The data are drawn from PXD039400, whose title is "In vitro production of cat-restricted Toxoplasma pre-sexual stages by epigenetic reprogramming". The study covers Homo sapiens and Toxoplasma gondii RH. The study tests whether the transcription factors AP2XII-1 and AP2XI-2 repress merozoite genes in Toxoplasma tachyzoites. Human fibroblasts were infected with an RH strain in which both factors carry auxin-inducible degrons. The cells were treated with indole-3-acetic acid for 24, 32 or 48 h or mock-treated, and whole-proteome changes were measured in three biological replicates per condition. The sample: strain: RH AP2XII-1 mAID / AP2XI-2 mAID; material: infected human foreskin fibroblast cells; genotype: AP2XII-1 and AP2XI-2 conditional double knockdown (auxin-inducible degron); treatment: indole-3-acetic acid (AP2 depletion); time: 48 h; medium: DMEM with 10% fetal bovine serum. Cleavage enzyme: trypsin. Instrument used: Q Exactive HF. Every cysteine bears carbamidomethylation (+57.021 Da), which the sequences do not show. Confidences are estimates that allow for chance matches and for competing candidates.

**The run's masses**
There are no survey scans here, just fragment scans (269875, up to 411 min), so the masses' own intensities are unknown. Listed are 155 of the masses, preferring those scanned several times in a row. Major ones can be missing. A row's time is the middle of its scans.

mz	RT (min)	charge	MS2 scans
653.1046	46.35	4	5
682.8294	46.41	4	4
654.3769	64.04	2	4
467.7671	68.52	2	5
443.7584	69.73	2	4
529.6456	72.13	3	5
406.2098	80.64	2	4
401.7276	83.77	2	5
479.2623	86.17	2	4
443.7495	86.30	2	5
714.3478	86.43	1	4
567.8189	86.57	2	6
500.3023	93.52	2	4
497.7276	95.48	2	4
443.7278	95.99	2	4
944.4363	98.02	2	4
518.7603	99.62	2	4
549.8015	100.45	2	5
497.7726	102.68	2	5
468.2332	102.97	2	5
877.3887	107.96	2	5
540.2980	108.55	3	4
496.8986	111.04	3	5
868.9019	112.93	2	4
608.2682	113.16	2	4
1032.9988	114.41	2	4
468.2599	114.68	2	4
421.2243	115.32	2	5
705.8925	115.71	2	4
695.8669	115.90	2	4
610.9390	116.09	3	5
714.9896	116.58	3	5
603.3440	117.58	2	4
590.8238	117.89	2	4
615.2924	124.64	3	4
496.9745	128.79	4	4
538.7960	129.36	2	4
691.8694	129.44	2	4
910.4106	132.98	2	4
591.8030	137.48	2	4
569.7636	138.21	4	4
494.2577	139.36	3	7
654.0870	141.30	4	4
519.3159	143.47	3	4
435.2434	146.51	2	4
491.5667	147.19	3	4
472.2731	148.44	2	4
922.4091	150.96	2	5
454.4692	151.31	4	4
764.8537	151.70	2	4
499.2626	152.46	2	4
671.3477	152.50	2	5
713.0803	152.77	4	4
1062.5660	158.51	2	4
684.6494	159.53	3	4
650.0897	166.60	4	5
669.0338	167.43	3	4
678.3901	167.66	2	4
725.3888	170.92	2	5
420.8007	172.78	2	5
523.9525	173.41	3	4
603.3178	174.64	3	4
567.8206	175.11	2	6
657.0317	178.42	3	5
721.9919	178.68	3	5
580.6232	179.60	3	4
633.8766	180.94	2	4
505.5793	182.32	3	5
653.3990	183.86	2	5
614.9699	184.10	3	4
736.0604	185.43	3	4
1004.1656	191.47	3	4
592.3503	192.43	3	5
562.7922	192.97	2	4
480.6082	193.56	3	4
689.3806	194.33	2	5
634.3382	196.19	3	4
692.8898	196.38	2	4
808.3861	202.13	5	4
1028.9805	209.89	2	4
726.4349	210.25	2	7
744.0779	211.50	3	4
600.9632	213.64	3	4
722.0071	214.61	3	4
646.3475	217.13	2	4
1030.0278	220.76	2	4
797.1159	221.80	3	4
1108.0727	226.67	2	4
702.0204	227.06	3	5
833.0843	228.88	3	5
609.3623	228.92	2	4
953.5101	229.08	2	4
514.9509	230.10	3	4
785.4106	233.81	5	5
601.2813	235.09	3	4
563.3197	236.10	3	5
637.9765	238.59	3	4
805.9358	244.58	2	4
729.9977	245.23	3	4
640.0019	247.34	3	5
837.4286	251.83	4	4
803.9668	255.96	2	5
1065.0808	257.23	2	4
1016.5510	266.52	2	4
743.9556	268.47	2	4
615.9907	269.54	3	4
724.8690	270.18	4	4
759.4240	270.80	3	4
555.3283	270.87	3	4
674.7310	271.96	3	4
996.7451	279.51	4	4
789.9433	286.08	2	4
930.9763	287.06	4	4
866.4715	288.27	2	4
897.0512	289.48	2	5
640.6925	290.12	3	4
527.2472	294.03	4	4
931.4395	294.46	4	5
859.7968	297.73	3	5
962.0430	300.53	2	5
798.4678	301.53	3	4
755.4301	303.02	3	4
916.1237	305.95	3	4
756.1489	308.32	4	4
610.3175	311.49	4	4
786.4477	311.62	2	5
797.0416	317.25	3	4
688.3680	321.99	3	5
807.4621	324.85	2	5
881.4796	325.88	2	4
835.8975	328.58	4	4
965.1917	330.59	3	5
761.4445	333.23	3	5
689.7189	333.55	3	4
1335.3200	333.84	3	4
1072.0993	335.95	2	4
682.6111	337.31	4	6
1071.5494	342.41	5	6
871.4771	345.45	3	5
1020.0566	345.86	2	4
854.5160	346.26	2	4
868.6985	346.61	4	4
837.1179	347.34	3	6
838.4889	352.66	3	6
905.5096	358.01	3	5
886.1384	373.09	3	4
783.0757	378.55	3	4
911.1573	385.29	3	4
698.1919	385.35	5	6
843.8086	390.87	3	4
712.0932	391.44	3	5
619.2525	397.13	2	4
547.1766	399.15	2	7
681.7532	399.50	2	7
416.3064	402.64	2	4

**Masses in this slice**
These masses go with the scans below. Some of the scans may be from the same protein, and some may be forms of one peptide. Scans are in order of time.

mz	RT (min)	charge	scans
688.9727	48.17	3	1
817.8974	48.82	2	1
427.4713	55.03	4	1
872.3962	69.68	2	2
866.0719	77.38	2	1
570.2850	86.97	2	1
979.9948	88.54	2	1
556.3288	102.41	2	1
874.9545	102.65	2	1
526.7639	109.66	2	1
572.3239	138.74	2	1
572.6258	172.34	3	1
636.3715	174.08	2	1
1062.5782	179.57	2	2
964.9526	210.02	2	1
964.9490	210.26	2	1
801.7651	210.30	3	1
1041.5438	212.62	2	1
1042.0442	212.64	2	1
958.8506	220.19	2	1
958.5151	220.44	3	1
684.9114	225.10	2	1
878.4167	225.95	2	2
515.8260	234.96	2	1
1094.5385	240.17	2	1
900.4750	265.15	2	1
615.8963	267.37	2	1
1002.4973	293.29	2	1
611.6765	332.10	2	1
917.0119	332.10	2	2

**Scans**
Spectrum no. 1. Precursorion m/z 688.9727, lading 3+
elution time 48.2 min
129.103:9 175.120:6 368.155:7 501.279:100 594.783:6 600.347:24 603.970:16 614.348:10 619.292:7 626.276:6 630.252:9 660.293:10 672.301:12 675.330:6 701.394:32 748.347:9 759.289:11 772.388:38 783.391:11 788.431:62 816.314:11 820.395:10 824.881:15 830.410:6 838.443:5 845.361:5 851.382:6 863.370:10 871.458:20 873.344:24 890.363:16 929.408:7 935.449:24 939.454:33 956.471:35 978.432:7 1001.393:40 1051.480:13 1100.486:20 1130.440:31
Fragment annotation:
175.120,y1
368.155,b3
501.279,y4
600.347,y5
630.252,b5
701.394,y6
759.289,b6
788.431,y7
816.314,b7
871.458,y8-CH4SO
873.344,b8
935.449,y8
1001.393,b9
1130.440,b10
Interpretation: TEHFDEGGQEM(ox)STVPQTR
Confidence: secure
From: Nucleolar GTP-binding protein 2 (TGRH88_017300, A0A7J6KE33, Toxoplasma gondii)

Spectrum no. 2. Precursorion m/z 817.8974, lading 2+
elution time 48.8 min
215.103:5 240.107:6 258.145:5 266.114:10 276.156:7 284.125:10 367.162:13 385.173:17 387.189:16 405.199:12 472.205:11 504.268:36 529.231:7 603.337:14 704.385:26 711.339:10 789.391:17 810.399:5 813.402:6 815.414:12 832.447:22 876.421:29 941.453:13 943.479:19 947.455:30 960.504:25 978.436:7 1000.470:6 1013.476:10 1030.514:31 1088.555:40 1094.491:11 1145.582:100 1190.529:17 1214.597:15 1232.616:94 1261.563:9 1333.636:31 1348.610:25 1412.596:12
Fragment annotation:
215.103,b2
258.145,y2-H2O
276.156,y2
284.125,b3-H2O
385.173,b4-H2O
387.189,y3-H2O
405.199,y3
472.205,b5-H2O
504.268,y4
529.231,b6-H2O
603.337,y5
704.385,y6
815.414,y7-NH3
832.447,y7
943.479,y8-NH3
960.504,y8
1088.555,y10
1145.582,y11
1214.597,y12-H2O
1232.616,y12
Interpretation: (ac)-ATSTSGGAQQTVVEEK
Confidence: secure
From: BolA family protein (BN1205_025440, A0A125YWC4, Toxoplasma gondii)

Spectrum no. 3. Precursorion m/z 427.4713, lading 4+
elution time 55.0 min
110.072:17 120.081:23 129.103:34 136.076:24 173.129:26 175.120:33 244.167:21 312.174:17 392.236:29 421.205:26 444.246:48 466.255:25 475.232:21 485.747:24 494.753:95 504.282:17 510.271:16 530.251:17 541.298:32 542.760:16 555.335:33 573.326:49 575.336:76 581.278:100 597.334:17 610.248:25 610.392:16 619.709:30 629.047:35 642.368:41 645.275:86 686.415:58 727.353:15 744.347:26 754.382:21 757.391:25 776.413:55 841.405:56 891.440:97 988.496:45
Fragment annotation:
120.081,immonium F
129.103,y1-H2O
485.747,y8-H2O^2+
494.753,y8^2+
776.413,y6
891.440,y7
988.496,y8
Interpretation: LGNFSSIPDEEKKDK
Confidence: uncertain
From: Putative transmembrane protein (BN1205_073580, B9PKK5, Toxoplasma gondii), if the peptide is right

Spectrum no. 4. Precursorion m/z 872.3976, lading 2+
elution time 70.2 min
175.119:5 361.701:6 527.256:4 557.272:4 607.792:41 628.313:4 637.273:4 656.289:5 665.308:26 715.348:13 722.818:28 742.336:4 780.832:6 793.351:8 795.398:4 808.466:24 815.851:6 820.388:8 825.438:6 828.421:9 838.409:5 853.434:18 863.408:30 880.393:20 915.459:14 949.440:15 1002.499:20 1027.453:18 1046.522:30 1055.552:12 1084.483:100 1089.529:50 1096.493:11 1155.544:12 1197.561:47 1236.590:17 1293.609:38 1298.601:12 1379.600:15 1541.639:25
Fragment annotation:
175.119,y1
628.313,y5
637.273,b6-H2O
715.348,y6
828.421,y7
863.408,precursor-H2O^2+
915.459,y8
1002.499,y9
1089.529,y10
1236.590,y11
1293.609,y12
Interpretation: ESFSGFSSSLSTHQSR
Confidence: probable
From: Nucleoporin FG repeat region protein (BN1205_108030, B6KRE5, Toxoplasma gondii)

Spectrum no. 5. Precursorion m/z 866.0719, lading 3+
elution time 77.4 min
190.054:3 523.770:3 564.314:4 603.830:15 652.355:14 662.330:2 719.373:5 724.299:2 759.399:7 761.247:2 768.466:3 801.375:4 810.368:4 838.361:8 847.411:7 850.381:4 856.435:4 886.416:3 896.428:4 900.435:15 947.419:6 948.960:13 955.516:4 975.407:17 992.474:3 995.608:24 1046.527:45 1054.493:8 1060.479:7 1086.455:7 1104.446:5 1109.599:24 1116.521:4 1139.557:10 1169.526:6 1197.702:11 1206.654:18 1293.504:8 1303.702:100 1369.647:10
Fragment annotation:
190.054,b1
603.830,y12^2+
652.355,y13^2+
759.399,y7
955.516,y9
1109.599,y11
1139.557,y21^2+
1206.654,y12
1293.504,b10
1303.702,y13
Interpretation: (ac)-M(ox)EPSQMQEHHPPPGPVAAEEALR
Confidence: probable
From: Putative transmembrane protein (BN1205_073580, B9PKK5, Toxoplasma gondii)

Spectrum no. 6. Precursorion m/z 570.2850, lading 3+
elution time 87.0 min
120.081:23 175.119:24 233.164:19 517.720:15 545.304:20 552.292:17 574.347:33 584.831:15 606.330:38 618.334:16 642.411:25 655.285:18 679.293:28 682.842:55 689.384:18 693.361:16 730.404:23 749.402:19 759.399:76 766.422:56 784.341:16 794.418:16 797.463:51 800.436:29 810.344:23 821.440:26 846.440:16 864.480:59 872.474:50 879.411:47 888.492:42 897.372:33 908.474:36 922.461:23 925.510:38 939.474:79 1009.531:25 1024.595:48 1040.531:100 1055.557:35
Fragment annotation:
175.119,y1
682.842,y11^2+
759.399,y6
872.474,y7
1009.531,y8
Interpretation: IACPEEHIDEVLQR
Confidence: probable
From: Nucleolar GTP-binding protein 2 (TGRH88_017300, A0A7J6KE33, Toxoplasma gondii)

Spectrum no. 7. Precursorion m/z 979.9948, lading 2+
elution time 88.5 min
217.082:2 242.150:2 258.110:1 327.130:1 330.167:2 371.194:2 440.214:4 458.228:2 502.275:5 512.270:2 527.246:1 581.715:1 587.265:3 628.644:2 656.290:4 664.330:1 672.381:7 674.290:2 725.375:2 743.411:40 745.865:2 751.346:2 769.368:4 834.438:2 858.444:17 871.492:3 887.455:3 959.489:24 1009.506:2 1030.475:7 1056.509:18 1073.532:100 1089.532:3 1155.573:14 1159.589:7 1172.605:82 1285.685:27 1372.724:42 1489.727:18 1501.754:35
Fragment annotation:
217.082,b2
242.150,internal IQ
258.110,internal QE
330.167,b3
371.194,internal EIQ
440.214,b4-H2O
458.228,b4
502.275,y4
587.265,b5
656.290,b6-H2O
672.381,y6
674.290,b6
743.411,y7
769.368,b7-H2O
858.444,y8
959.489,y9
1056.509,y10-NH3
1073.532,y10
1155.573,y11-NH3
1172.605,y11
1285.685,y12
1372.724,y13
1501.754,y14
Interpretation: SEIQESLVNTDAGLQQAR
Confidence: secure
From: Uncharacterized protein (TGRH88_009470, A0A7J6KDV8, Toxoplasma gondii)

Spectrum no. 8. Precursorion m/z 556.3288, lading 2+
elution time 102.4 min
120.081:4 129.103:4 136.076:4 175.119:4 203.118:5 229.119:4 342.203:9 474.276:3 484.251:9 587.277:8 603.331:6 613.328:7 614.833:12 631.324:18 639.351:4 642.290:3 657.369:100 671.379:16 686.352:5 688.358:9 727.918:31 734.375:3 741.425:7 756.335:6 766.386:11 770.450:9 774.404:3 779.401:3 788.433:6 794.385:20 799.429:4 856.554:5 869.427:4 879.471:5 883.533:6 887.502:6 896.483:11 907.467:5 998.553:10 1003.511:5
Fragment annotation:
175.119,y1
229.119,b2
342.203,b3
657.369,y6
770.450,y7
883.533,y8
Interpretation: IDLIPSQVAR
Confidence: secure
From: Nucleolar GTP-binding protein 2 (TGRH88_017300, A0A7J6KE33, Toxoplasma gondii)
Probably co-isolated: TRPEFYLNSYMNK [z=3] - b4 484.251, b5 631.324, y5 642.290, y6 756.335, b6 794.385, b7 907.467

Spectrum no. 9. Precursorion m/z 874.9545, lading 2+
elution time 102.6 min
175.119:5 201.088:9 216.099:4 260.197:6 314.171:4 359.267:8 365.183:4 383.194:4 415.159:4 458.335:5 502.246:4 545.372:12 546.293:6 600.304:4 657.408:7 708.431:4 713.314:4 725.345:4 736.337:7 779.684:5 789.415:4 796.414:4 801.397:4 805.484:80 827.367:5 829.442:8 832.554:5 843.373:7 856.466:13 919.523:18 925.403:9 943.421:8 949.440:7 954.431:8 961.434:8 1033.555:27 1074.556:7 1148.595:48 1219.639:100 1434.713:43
Fragment annotation:
201.088,b2
216.099,internal SQ
260.197,y2
314.171,b3
359.267,y3
383.194,b4-H2O
415.159,internal ADNN
458.335,y4
545.372,y5
546.293,internal PYSVV
600.304,b6
708.431,y6
805.484,y7
919.523,y8
925.403,b9-H2O
943.421,b9
1033.555,y9
1148.595,y10
1219.639,y11
1434.713,y13
Interpretation: EALSQADNNPYSVVLK picked at isotope +1
Confidence: secure
From: Nucleolar GTP-binding protein 2 (TGRH88_017300, A0A7J6KE33, Toxoplasma gondii)

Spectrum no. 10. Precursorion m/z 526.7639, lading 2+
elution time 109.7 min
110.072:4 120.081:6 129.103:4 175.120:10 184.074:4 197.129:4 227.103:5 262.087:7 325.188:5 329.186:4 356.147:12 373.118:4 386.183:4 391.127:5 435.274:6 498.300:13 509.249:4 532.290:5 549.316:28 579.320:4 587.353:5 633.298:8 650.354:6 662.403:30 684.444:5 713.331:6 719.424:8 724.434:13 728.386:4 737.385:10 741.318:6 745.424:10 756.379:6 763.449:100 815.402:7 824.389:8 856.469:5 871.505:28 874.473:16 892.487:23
Fragment annotation:
120.081,immonium F
175.120,y1
262.087,a2
329.186,internal TLN
373.118,b3-H2O
391.127,b3
435.274,y3
532.290,y4-NH3
549.316,y4
662.403,y5
713.331,b6-H2O
763.449,y6
892.487,y7
Interpretation: CETLNLFR
Confidence: secure
From: Putative transmembrane protein (BN1205_073580, B9PKK5, Toxoplasma gondii)

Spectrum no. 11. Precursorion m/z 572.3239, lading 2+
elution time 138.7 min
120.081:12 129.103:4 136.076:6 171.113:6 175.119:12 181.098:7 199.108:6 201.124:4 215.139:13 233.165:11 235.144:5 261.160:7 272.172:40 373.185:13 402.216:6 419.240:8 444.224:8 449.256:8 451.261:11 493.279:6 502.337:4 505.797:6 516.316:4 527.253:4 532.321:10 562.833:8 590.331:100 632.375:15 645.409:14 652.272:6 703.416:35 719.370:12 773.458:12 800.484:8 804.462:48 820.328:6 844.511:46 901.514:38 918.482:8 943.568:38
Fragment annotation:
120.081,immonium F
129.103,y1-H2O
171.113,internal PT-CO
181.098,internal PT-H2O
199.108,internal PT
201.124,y2-NH3
215.139,a2
373.185,internal PFQ
444.224,internal PFQA
451.261,y8^2+
493.279,y4
590.331,y5
703.416,y6
804.462,y7
901.514,y8
Interpretation: ELPTLPFQAK
Confidence: secure
From: Nucleolar GTP-binding protein 2 (TGRH88_017300, A0A7J6KE33, Toxoplasma gondii)
Probably co-isolated: QAVAQILPFR [z=2] - y1 175.119, y3 419.240, y4 532.321, y5 645.409, y7 844.511, y8 943.568

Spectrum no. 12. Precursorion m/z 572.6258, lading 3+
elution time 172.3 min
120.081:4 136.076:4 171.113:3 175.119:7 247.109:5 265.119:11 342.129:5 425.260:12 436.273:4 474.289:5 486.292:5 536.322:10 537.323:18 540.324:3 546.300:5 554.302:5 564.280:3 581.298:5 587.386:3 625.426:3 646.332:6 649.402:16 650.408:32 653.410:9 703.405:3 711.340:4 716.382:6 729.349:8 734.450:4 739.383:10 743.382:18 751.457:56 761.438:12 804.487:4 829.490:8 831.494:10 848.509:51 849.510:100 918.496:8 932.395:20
Fragment annotation:
120.081,immonium F
175.119,y1
474.289,y3
564.280,b11^2+
646.332,y5
739.383,b7
743.382,y6
Interpretation: LMPKPDGSFPGDWLR
Confidence: probable
From: Putative transmembrane protein (BN1205_073580, B9PKK5, Toxoplasma gondii)

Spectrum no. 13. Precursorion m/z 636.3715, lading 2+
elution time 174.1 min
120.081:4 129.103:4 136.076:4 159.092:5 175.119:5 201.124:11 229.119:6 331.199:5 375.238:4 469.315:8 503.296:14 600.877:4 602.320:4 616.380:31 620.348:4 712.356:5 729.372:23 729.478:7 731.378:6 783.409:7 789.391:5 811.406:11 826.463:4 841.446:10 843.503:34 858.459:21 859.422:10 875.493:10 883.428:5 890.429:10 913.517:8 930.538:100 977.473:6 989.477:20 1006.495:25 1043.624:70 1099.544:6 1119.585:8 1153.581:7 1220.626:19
Fragment annotation:
175.119,y1
201.124,a2
229.119,b2
375.238,y3
503.296,y4
616.380,y5
843.503,y7
913.517,y8-NH3
930.538,y8
1043.624,y9
Interpretation: EVLSNLLQTVR
Confidence: secure
From: Uncharacterized protein (TGRH88_009470, A0A7J6KDV8, Toxoplasma gondii)

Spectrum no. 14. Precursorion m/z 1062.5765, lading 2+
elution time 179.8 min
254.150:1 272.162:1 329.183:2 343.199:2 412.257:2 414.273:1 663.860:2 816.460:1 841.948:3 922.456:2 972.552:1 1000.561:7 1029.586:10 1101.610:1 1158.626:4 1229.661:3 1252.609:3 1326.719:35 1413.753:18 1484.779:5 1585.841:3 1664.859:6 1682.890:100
Fragment annotation:
254.150,b3-H2O
272.162,b3
329.183,internal SAAV
343.199,b4
663.860,y13^2+
841.948,y17^2+
972.552,y9
1029.586,y10
1158.626,y11
1229.661,y12
1326.719,y13
1413.753,y14
1484.779,y15
1585.841,y16
1664.859,y17-H2O
1682.890,y17
Interpretation: LSAAVPTASPAEGGGFLLVNPR
Confidence: secure
From: PQ loop repeat-containing protein (TGVEG_253420, V4ZDB0, Toxoplasma gondii)

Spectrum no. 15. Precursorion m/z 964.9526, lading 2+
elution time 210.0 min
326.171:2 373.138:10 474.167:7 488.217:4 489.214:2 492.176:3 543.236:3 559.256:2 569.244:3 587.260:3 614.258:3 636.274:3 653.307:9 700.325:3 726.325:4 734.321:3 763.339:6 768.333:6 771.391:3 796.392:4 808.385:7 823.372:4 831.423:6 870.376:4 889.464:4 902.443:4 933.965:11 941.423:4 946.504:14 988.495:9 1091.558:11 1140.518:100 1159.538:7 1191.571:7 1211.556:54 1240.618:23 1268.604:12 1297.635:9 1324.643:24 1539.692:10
Fragment annotation:
474.167,b4-H2O
488.217,internal PFQD
489.214,y4-NH3
492.176,b4
636.274,y5-NH3
653.307,y5
700.325,b6-H2O
763.339,internal PFQDFQ
768.333,y6
1140.518,y9
1211.556,y10
1324.643,y11
Interpretation: CTETLLAPFQDFQCAK
Confidence: probable
From: PQ loop repeat-containing protein (TGVEG_253420, V4ZDB0, Toxoplasma gondii)

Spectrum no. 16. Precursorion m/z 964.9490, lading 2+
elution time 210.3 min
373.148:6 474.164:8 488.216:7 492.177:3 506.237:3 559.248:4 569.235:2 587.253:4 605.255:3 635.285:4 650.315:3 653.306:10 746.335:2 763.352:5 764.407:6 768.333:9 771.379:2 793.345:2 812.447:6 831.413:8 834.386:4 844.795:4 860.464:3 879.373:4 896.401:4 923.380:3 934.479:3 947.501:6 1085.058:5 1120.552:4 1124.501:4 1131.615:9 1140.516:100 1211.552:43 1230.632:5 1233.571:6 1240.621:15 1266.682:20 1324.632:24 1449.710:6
Same precursor as scan 15 and at about the same time. Shared peaks include scan 15's b4, y5, y6, y9, y10 and y11.
Fragment annotation:
474.164,b4-H2O
488.216,internal PFQD
492.177,b4
506.237,y4
587.253,b5-H2O
605.255,b5
635.285,internal PFQDF
653.306,y5
768.333,y6
771.379,b7-H2O
879.373,y7-NH3
896.401,y7
1140.516,y9
1211.552,y10
1324.632,y11
Interpretation: CTETLLAPFQDFQCAK
Confidence: secure
From: PQ loop repeat-containing protein (TGVEG_253420, V4ZDB0, Toxoplasma gondii)

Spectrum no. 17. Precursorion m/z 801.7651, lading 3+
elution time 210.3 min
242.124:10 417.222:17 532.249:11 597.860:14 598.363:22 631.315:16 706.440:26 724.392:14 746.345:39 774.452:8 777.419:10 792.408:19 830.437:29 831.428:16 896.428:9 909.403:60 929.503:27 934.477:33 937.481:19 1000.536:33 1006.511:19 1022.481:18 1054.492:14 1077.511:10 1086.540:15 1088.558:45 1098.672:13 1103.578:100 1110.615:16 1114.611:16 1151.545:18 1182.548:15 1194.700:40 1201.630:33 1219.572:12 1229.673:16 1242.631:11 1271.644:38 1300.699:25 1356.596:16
Fragment annotation:
774.452,b6
777.419,y7
830.437,y8-H2O
831.428,y8-NH3
934.477,b7
1006.511,y10
1086.540,y11-NH3
1088.558,b9
1103.578,y11
1201.630,b10
1300.699,b11
Interpretation: RLYLIDCPGIVPASASISDSLR
Confidence: probable
From: Nucleolar GTP-binding protein 2 (TGRH88_017300, A0A7J6KE33, Toxoplasma gondii)

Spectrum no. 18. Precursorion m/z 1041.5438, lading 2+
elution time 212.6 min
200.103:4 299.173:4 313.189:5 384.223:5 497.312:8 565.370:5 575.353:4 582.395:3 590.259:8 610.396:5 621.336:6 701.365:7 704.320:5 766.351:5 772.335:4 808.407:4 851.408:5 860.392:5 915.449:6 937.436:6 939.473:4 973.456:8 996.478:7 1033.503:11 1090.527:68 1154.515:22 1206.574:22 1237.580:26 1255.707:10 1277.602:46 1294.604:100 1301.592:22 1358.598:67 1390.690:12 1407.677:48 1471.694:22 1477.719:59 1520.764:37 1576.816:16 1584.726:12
Fragment annotation:
313.189,b3
497.312,b5
610.396,b6
701.365,y7-CH4SO
1033.503,y11-CH4SO
1154.515,y12
1237.580,y13-CH4SO
1294.604,y14-CH4SO
1301.592,y13
1358.598,y14
1471.694,y15
Interpretation: IAQLALLGFGTSGSGESGM(ox)LR picked at isotope +1
Confidence: probable
From: Uncharacterized protein (TGRH88_009470, A0A7J6KDV8, Toxoplasma gondii)

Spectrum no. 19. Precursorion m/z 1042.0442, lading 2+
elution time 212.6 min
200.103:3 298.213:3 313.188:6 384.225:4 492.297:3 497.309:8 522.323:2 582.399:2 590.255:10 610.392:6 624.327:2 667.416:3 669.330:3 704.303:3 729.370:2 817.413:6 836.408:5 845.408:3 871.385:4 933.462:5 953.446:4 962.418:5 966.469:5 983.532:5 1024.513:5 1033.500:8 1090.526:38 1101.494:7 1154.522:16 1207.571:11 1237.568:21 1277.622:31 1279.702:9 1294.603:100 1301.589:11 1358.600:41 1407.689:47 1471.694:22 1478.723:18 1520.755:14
Fragment annotation:
298.213,internal LAL
313.188,b3
384.225,internal AQLA
497.309,b5
582.399,a6
610.392,b6
845.408,y9-CH4SO
1033.500,y11-CH4SO
1154.522,y12
1294.603,y14-CH4SO
1301.589,y13
1358.600,y14
1407.689,y15-CH4SO
1471.694,y15
Interpretation: IAQLALLGFGTSGSGESGM(ox)LR picked at isotope +2
Confidence: probable
From: Uncharacterized protein (TGRH88_009470, A0A7J6KDV8, Toxoplasma gondii)

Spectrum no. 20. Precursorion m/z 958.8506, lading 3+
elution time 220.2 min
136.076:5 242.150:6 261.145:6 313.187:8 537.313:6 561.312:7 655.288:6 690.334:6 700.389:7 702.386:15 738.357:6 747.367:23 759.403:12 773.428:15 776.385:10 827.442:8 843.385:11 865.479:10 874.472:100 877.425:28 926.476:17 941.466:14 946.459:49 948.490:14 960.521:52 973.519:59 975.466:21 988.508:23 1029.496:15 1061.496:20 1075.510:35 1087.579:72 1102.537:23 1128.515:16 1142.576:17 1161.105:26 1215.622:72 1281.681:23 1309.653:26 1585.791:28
Fragment annotation:
242.150,b2
313.187,b3
537.313,b5-NH3
702.386,y7
773.428,y8
874.472,y9
926.476,y17^2+
1087.579,y11
1102.537,y20-H2O^2+
1161.105,y21^2+
1215.622,y12
1281.681,y23^2+
Interpretation: QLALQVEQLHQQ(deam)LEQNVTAANASLAR
Confidence: outside chance
Other candidates: QLALQVEQLHQQLEQNVTAANASLAR picked at isotope +1 (outside chance); QLALQVEQLHQ(deam)QLEQNVTAANASLAR (outside chance)
The 1 Da shift has two readings: isotope or deamidation.
From: Nucleoporin FG repeat region protein (BN1205_108030, B6KRE5, Toxoplasma gondii)

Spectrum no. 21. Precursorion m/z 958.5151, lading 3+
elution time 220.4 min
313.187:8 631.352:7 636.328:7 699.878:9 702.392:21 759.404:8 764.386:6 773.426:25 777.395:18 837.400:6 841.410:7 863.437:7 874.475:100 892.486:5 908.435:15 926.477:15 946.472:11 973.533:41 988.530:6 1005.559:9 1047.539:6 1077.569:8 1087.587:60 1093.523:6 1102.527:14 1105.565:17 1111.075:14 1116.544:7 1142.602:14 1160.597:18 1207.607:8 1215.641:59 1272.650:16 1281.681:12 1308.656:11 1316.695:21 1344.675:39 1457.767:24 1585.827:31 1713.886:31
Fragment annotation:
313.187,b3
631.352,y6
699.878,b12-H2O^2+
702.392,y7
773.426,y8
874.475,y9
892.486,b8-H2O
973.533,y10
1077.569,b19-H2O^2+
1087.587,y11
1111.075,y20^2+
1160.597,y21^2+
1215.641,y12
1272.650,y23-NH3^2+
1316.695,y24^2+
1344.675,y13
1457.767,y14
1585.827,y15
1713.886,y16
Interpretation: QLALQVEQLHQQLEQNVTAANASLAR
Confidence: secure
From: Nucleoporin FG repeat region protein (BN1205_108030, B6KRE5, Toxoplasma gondii)

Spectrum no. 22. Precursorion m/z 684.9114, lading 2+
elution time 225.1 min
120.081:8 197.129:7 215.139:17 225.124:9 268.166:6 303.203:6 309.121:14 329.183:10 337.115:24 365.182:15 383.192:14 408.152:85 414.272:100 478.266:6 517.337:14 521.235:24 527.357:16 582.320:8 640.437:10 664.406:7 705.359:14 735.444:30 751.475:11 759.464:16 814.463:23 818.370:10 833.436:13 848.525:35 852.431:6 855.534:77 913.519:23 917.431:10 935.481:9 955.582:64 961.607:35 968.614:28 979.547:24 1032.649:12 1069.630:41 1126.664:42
Fragment annotation:
215.139,a2
225.124,b2-H2O
268.166,internal LPG
329.183,internal LSQ
383.192,b4-H2O
414.272,y4
527.357,y5
640.437,y6
751.475,y7-NH3
855.534,y8
968.614,y9
1126.664,y11
Interpretation: ELGTLSQLLPGIK
Confidence: secure
From: Uncharacterized protein (TGRH88_009470, A0A7J6KDV8, Toxoplasma gondii)
Probably co-isolated: QAVNPVELIGSLK [z=2] - y5 517.337, y7 759.464, y9 955.582, y10 1069.630

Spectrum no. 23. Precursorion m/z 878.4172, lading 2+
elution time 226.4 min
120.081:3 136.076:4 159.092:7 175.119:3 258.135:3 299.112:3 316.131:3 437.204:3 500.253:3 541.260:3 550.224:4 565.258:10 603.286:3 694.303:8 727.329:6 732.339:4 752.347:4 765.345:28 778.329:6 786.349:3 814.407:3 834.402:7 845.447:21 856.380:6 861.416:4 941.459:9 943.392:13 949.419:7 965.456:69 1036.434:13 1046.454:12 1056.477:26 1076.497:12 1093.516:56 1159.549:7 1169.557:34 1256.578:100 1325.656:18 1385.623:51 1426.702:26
Fragment annotation:
136.076,immonium Y
159.092,immonium W
175.119,y1
316.131,internal WE
437.204,y3
500.253,b4
565.258,y4
694.303,y5
765.345,y6
786.349,y12^2+
965.456,y8
1076.497,y9-NH3
1093.516,y9
1256.578,y10
1385.623,y11
Interpretation: LAWEYQSLAEQMMR
Confidence: secure
From: Putative transmembrane protein (BN1205_073580, B9PKK5, Toxoplasma gondii)
Probably co-isolated: DNVTGVILSEFTGCSR [z=2] - y8 943.392, y9 1056.477, y10 1169.557, y12 1325.656, y13 1426.702

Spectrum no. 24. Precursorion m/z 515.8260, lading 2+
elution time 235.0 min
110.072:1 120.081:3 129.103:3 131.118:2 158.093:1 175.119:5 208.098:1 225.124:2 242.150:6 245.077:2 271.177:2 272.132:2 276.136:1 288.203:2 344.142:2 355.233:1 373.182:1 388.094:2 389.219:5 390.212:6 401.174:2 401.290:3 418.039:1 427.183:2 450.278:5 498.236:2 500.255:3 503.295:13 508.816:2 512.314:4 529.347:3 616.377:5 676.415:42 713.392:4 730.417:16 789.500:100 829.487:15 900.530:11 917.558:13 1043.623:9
Fragment annotation:
120.081,immonium F
158.093,y1-NH3
175.119,y1
225.124,b2-NH3
242.150,b2
271.177,y2-NH3
276.136,internal FQ
288.203,y2
355.233,b3
389.219,internal QLF
401.290,y3
529.347,y4
676.415,y5
789.500,y6
900.530,y7-NH3
917.558,y7
Interpretation: LQLFQLLR
Confidence: secure
From: Nucleolar GTP-binding protein 2 (TGRH88_017300, A0A7J6KE33, Toxoplasma gondii)
Probably co-isolated: GVDEVTIVNILTNR [z=3] - y3 390.212, y4 503.295, y5 616.377, y6 730.417, y7 829.487, y9 1043.623

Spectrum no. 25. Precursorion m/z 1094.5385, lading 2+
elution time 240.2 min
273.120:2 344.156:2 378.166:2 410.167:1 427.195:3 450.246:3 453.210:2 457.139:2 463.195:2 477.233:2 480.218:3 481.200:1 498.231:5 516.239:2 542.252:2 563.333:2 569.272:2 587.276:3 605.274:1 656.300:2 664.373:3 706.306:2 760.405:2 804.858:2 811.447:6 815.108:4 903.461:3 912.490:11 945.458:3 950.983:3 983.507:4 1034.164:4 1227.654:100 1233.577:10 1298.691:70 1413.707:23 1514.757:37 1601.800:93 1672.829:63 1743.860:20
Fragment annotation:
273.120,b3
344.156,b4
427.195,b5-H2O
450.246,y3
498.231,b6-H2O
516.239,b6
563.333,y4
569.272,b7-H2O
587.276,b7
656.300,b8-H2O
664.373,y5
811.447,y6
912.490,y7
1227.654,y10
1298.691,y11
1413.707,y12
1514.757,y13
1601.800,y14
1672.829,y15
1743.860,y16
Interpretation: SGQATAASTDAPFATFTLFQR
Confidence: secure
From: PQ loop repeat-containing protein (TGVEG_253420, V4ZDB0, Toxoplasma gondii)

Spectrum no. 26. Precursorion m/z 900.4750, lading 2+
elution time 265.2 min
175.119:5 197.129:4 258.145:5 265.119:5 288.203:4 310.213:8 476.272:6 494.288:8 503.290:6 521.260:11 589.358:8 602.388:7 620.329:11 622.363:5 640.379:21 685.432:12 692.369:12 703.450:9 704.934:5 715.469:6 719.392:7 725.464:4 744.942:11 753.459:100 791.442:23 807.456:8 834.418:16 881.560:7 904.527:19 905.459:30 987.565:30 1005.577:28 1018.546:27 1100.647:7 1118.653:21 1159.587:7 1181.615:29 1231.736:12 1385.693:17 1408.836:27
Fragment annotation:
258.145,y2-H2O
521.260,y5
620.329,y6
719.392,y7
834.418,y8
905.459,y9
1018.546,y10
1181.615,y11
1385.693,y13
Interpretation: LSLTGFYLADVVTGSEK
Confidence: secure
From: Uncharacterized protein (TGRH88_009470, A0A7J6KDV8, Toxoplasma gondii)

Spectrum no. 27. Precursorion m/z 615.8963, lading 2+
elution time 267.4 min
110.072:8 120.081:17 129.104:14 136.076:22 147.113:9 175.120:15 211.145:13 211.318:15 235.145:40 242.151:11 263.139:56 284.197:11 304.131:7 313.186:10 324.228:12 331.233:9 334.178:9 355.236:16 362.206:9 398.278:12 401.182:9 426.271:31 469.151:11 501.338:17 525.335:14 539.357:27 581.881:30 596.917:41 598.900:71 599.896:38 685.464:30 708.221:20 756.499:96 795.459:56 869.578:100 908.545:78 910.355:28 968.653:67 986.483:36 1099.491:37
Fragment annotation:
129.104,y1-H2O
136.076,immonium Y
147.113,y1
235.145,a2
242.151,internal ALG
263.139,b2
284.197,internal VLA
313.186,internal AALG
331.233,y3
355.236,internal VLAA
362.206,b3
501.338,y5
685.464,y7
756.499,y8
869.578,y9
968.653,y10
Interpretation: VYVLAALGIIAK
Confidence: secure
From: Putative transmembrane protein (BN1205_073580, B9PKK5, Toxoplasma gondii)

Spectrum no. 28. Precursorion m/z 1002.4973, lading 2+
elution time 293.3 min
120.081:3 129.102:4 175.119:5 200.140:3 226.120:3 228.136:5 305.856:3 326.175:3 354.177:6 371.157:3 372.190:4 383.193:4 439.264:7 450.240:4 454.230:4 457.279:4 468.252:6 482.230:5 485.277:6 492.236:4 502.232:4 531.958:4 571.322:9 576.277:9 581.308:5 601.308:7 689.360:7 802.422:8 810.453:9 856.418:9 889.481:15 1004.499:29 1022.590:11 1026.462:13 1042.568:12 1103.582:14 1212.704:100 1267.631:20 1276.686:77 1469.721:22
Fragment annotation: no assignments
Interpretation: no peptide assigned

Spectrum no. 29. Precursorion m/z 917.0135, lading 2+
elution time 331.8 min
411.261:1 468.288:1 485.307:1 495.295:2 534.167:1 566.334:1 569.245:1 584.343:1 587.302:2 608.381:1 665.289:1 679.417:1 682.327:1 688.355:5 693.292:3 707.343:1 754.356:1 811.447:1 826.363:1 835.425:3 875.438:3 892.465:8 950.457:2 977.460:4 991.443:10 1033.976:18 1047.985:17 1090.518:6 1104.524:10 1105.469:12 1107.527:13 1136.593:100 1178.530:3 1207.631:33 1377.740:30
Fragment annotation:
495.295,b6-H2O
569.245,y4
608.381,b7-H2O
679.417,b8-H2O
682.327,y5
875.438,y7-NH3
892.465,y7
1136.593,y9
1207.631,y10
1377.740,y12
Interpretation: LATGLGLAPFPLLFCSR
Confidence: probable
From: PQ loop repeat-containing protein (TGVEG_253420, V4ZDB0, Toxoplasma gondii)

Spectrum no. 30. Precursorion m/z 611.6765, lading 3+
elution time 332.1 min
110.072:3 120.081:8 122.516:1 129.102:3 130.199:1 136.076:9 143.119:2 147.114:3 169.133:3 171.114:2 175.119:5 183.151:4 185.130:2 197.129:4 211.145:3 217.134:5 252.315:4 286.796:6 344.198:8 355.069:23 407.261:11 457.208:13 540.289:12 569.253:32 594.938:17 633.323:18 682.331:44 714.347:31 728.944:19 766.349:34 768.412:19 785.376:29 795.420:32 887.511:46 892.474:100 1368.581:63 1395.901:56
Same neutral mass as scan 29, in a different charge state and at about the same time. Shared peaks include scan 29's y4, y5 and y7.
Fragment annotation:
120.081,immonium F
175.119,y1
185.130,b2
569.253,y4
682.331,y5
795.420,y6
892.474,y7
Interpretation: LATGLGLAPFPLLFCSR
Confidence: probable
From: PQ loop repeat-containing protein (TGVEG_253420, V4ZDB0, Toxoplasma gondii)

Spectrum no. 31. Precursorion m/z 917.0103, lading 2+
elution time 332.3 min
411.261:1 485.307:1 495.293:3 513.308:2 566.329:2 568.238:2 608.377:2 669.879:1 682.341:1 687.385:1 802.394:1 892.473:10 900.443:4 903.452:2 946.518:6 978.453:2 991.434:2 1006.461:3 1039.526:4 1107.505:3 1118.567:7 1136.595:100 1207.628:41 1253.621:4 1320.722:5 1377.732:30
Same precursor as scan 29. Recurring here: scan 29's y5, y7, y9, y10 and y12.
Fragment annotation:
485.307,a6
495.293,b6-H2O
513.308,b6
608.377,b7-H2O
682.341,y5
892.473,y7
1039.526,y8
1118.567,y9-H2O
1136.595,y9
1207.628,y10
1320.722,y11
1377.732,y12
Interpretation: LATGLGLAPFPLLFCSR
Confidence: probable
From: PQ loop repeat-containing protein (TGVEG_253420, V4ZDB0, Toxoplasma gondii)

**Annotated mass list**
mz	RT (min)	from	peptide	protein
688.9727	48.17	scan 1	TEHFDEGGQEM(ox)STVPQTR	Nucleolar GTP-binding protein 2 (A0A7J6KE33)
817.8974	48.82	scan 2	(ac)-ATSTSGGAQQTVVEEK	BolA family protein (A0A125YWC4)
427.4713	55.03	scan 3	LGNFSSIPDEEKKDK (uncertain)	Putative transmembrane protein (B9PKK5), if the peptide is right
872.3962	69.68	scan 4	ESFSGFSSSLSTHQSR	Nucleoporin FG repeat region protein (B6KRE5)
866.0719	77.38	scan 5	(ac)-M(ox)EPSQMQEHHPPPGPVAAEEALR	Putative transmembrane protein (B9PKK5)
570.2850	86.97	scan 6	IACPEEHIDEVLQR	Nucleolar GTP-binding protein 2 (A0A7J6KE33)
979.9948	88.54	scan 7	SEIQESLVNTDAGLQQAR	Uncharacterized protein (A0A7J6KDV8)
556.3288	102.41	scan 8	IDLIPSQVAR	Nucleolar GTP-binding protein 2 (A0A7J6KE33)
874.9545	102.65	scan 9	EALSQADNNPYSVVLK picked at isotope +1	Nucleolar GTP-binding protein 2 (A0A7J6KE33)
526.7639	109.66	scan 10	CETLNLFR	Putative transmembrane protein (B9PKK5)
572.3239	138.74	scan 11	ELPTLPFQAK	Nucleolar GTP-binding protein 2 (A0A7J6KE33)
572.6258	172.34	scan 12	LMPKPDGSFPGDWLR	Putative transmembrane protein (B9PKK5)
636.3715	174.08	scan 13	EVLSNLLQTVR	Uncharacterized protein (A0A7J6KDV8)
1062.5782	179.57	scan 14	LSAAVPTASPAEGGGFLLVNPR	PQ loop repeat-containing protein (V4ZDB0)
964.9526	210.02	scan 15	CTETLLAPFQDFQCAK	PQ loop repeat-containing protein (V4ZDB0)
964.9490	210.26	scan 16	CTETLLAPFQDFQCAK	PQ loop repeat-containing protein (V4ZDB0)
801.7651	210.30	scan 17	RLYLIDCPGIVPASASISDSLR	Nucleolar GTP-binding protein 2 (A0A7J6KE33)
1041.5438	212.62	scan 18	IAQLALLGFGTSGSGESGM(ox)LR picked at isotope +1	Uncharacterized protein (A0A7J6KDV8)
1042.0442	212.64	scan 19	IAQLALLGFGTSGSGESGM(ox)LR picked at isotope +2	Uncharacterized protein (A0A7J6KDV8)
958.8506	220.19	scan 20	QLALQVEQLHQQ(deam)LEQNVTAANASLAR (uncertain)	Nucleoporin FG repeat region protein (B6KRE5)
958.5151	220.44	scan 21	QLALQVEQLHQQLEQNVTAANASLAR	Nucleoporin FG repeat region protein (B6KRE5)
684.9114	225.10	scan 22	ELGTLSQLLPGIK	Uncharacterized protein (A0A7J6KDV8)
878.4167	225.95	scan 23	LAWEYQSLAEQMMR	Putative transmembrane protein (B9PKK5)
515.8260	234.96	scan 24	LQLFQLLR	Nucleolar GTP-binding protein 2 (A0A7J6KE33)
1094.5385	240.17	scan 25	SGQATAASTDAPFATFTLFQR	PQ loop repeat-containing protein (V4ZDB0)
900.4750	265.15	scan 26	LSLTGFYLADVVTGSEK	Uncharacterized protein (A0A7J6KDV8)
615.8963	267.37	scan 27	VYVLAALGIIAK	Putative transmembrane protein (B9PKK5)
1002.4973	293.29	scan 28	unlabelled	-
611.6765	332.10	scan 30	LATGLGLAPFPLLFCSR	PQ loop repeat-containing protein (V4ZDB0)
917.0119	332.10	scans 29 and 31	LATGLGLAPFPLLFCSR	PQ loop repeat-containing protein (V4ZDB0)

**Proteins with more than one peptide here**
- Scans 1, 6, 8, 9, 11, 17 and 24: 7 peptides of Nucleolar GTP-binding protein 2 (TGRH88_017300, A0A7J6KE33, Toxoplasma gondii). These scans cover residues 96-111, 128-145, 288-297, 306-315, 324-331, 388-409 and 420-433 of its 641 residues.
- Scans 4, 20 and 21: 2 peptides of Nucleoporin FG repeat region protein (BN1205_108030, B6KRE5, Toxoplasma gondii). These scans cover residues 230-245 and 272-297 of its 698 residues.
- Scans 5, 10, 12, 23 and 27: 5 peptides of Putative transmembrane protein (BN1205_073580, B9PKK5, Toxoplasma gondii). These scans cover residues 1-31, 44-72 and 117-128 of its 277 residues. Scan 3 may belong here too.
- Scans 7, 13, 18, 19, 22 and 26: 5 peptides of Uncharacterized protein (TGRH88_009470, A0A7J6KDV8, Toxoplasma gondii). These scans cover residues 33-49, 58-75, 111-123, 190-210 and 231-241 of its 268 residues.
- Scans 14, 15, 16, 25, 29, 30 and 31: 4 peptides of PQ loop repeat-containing protein (TGVEG_253420, V4ZDB0, Toxoplasma gondii). These scans cover residues 128-165, 264-284 and 315-331 of its 410 residues.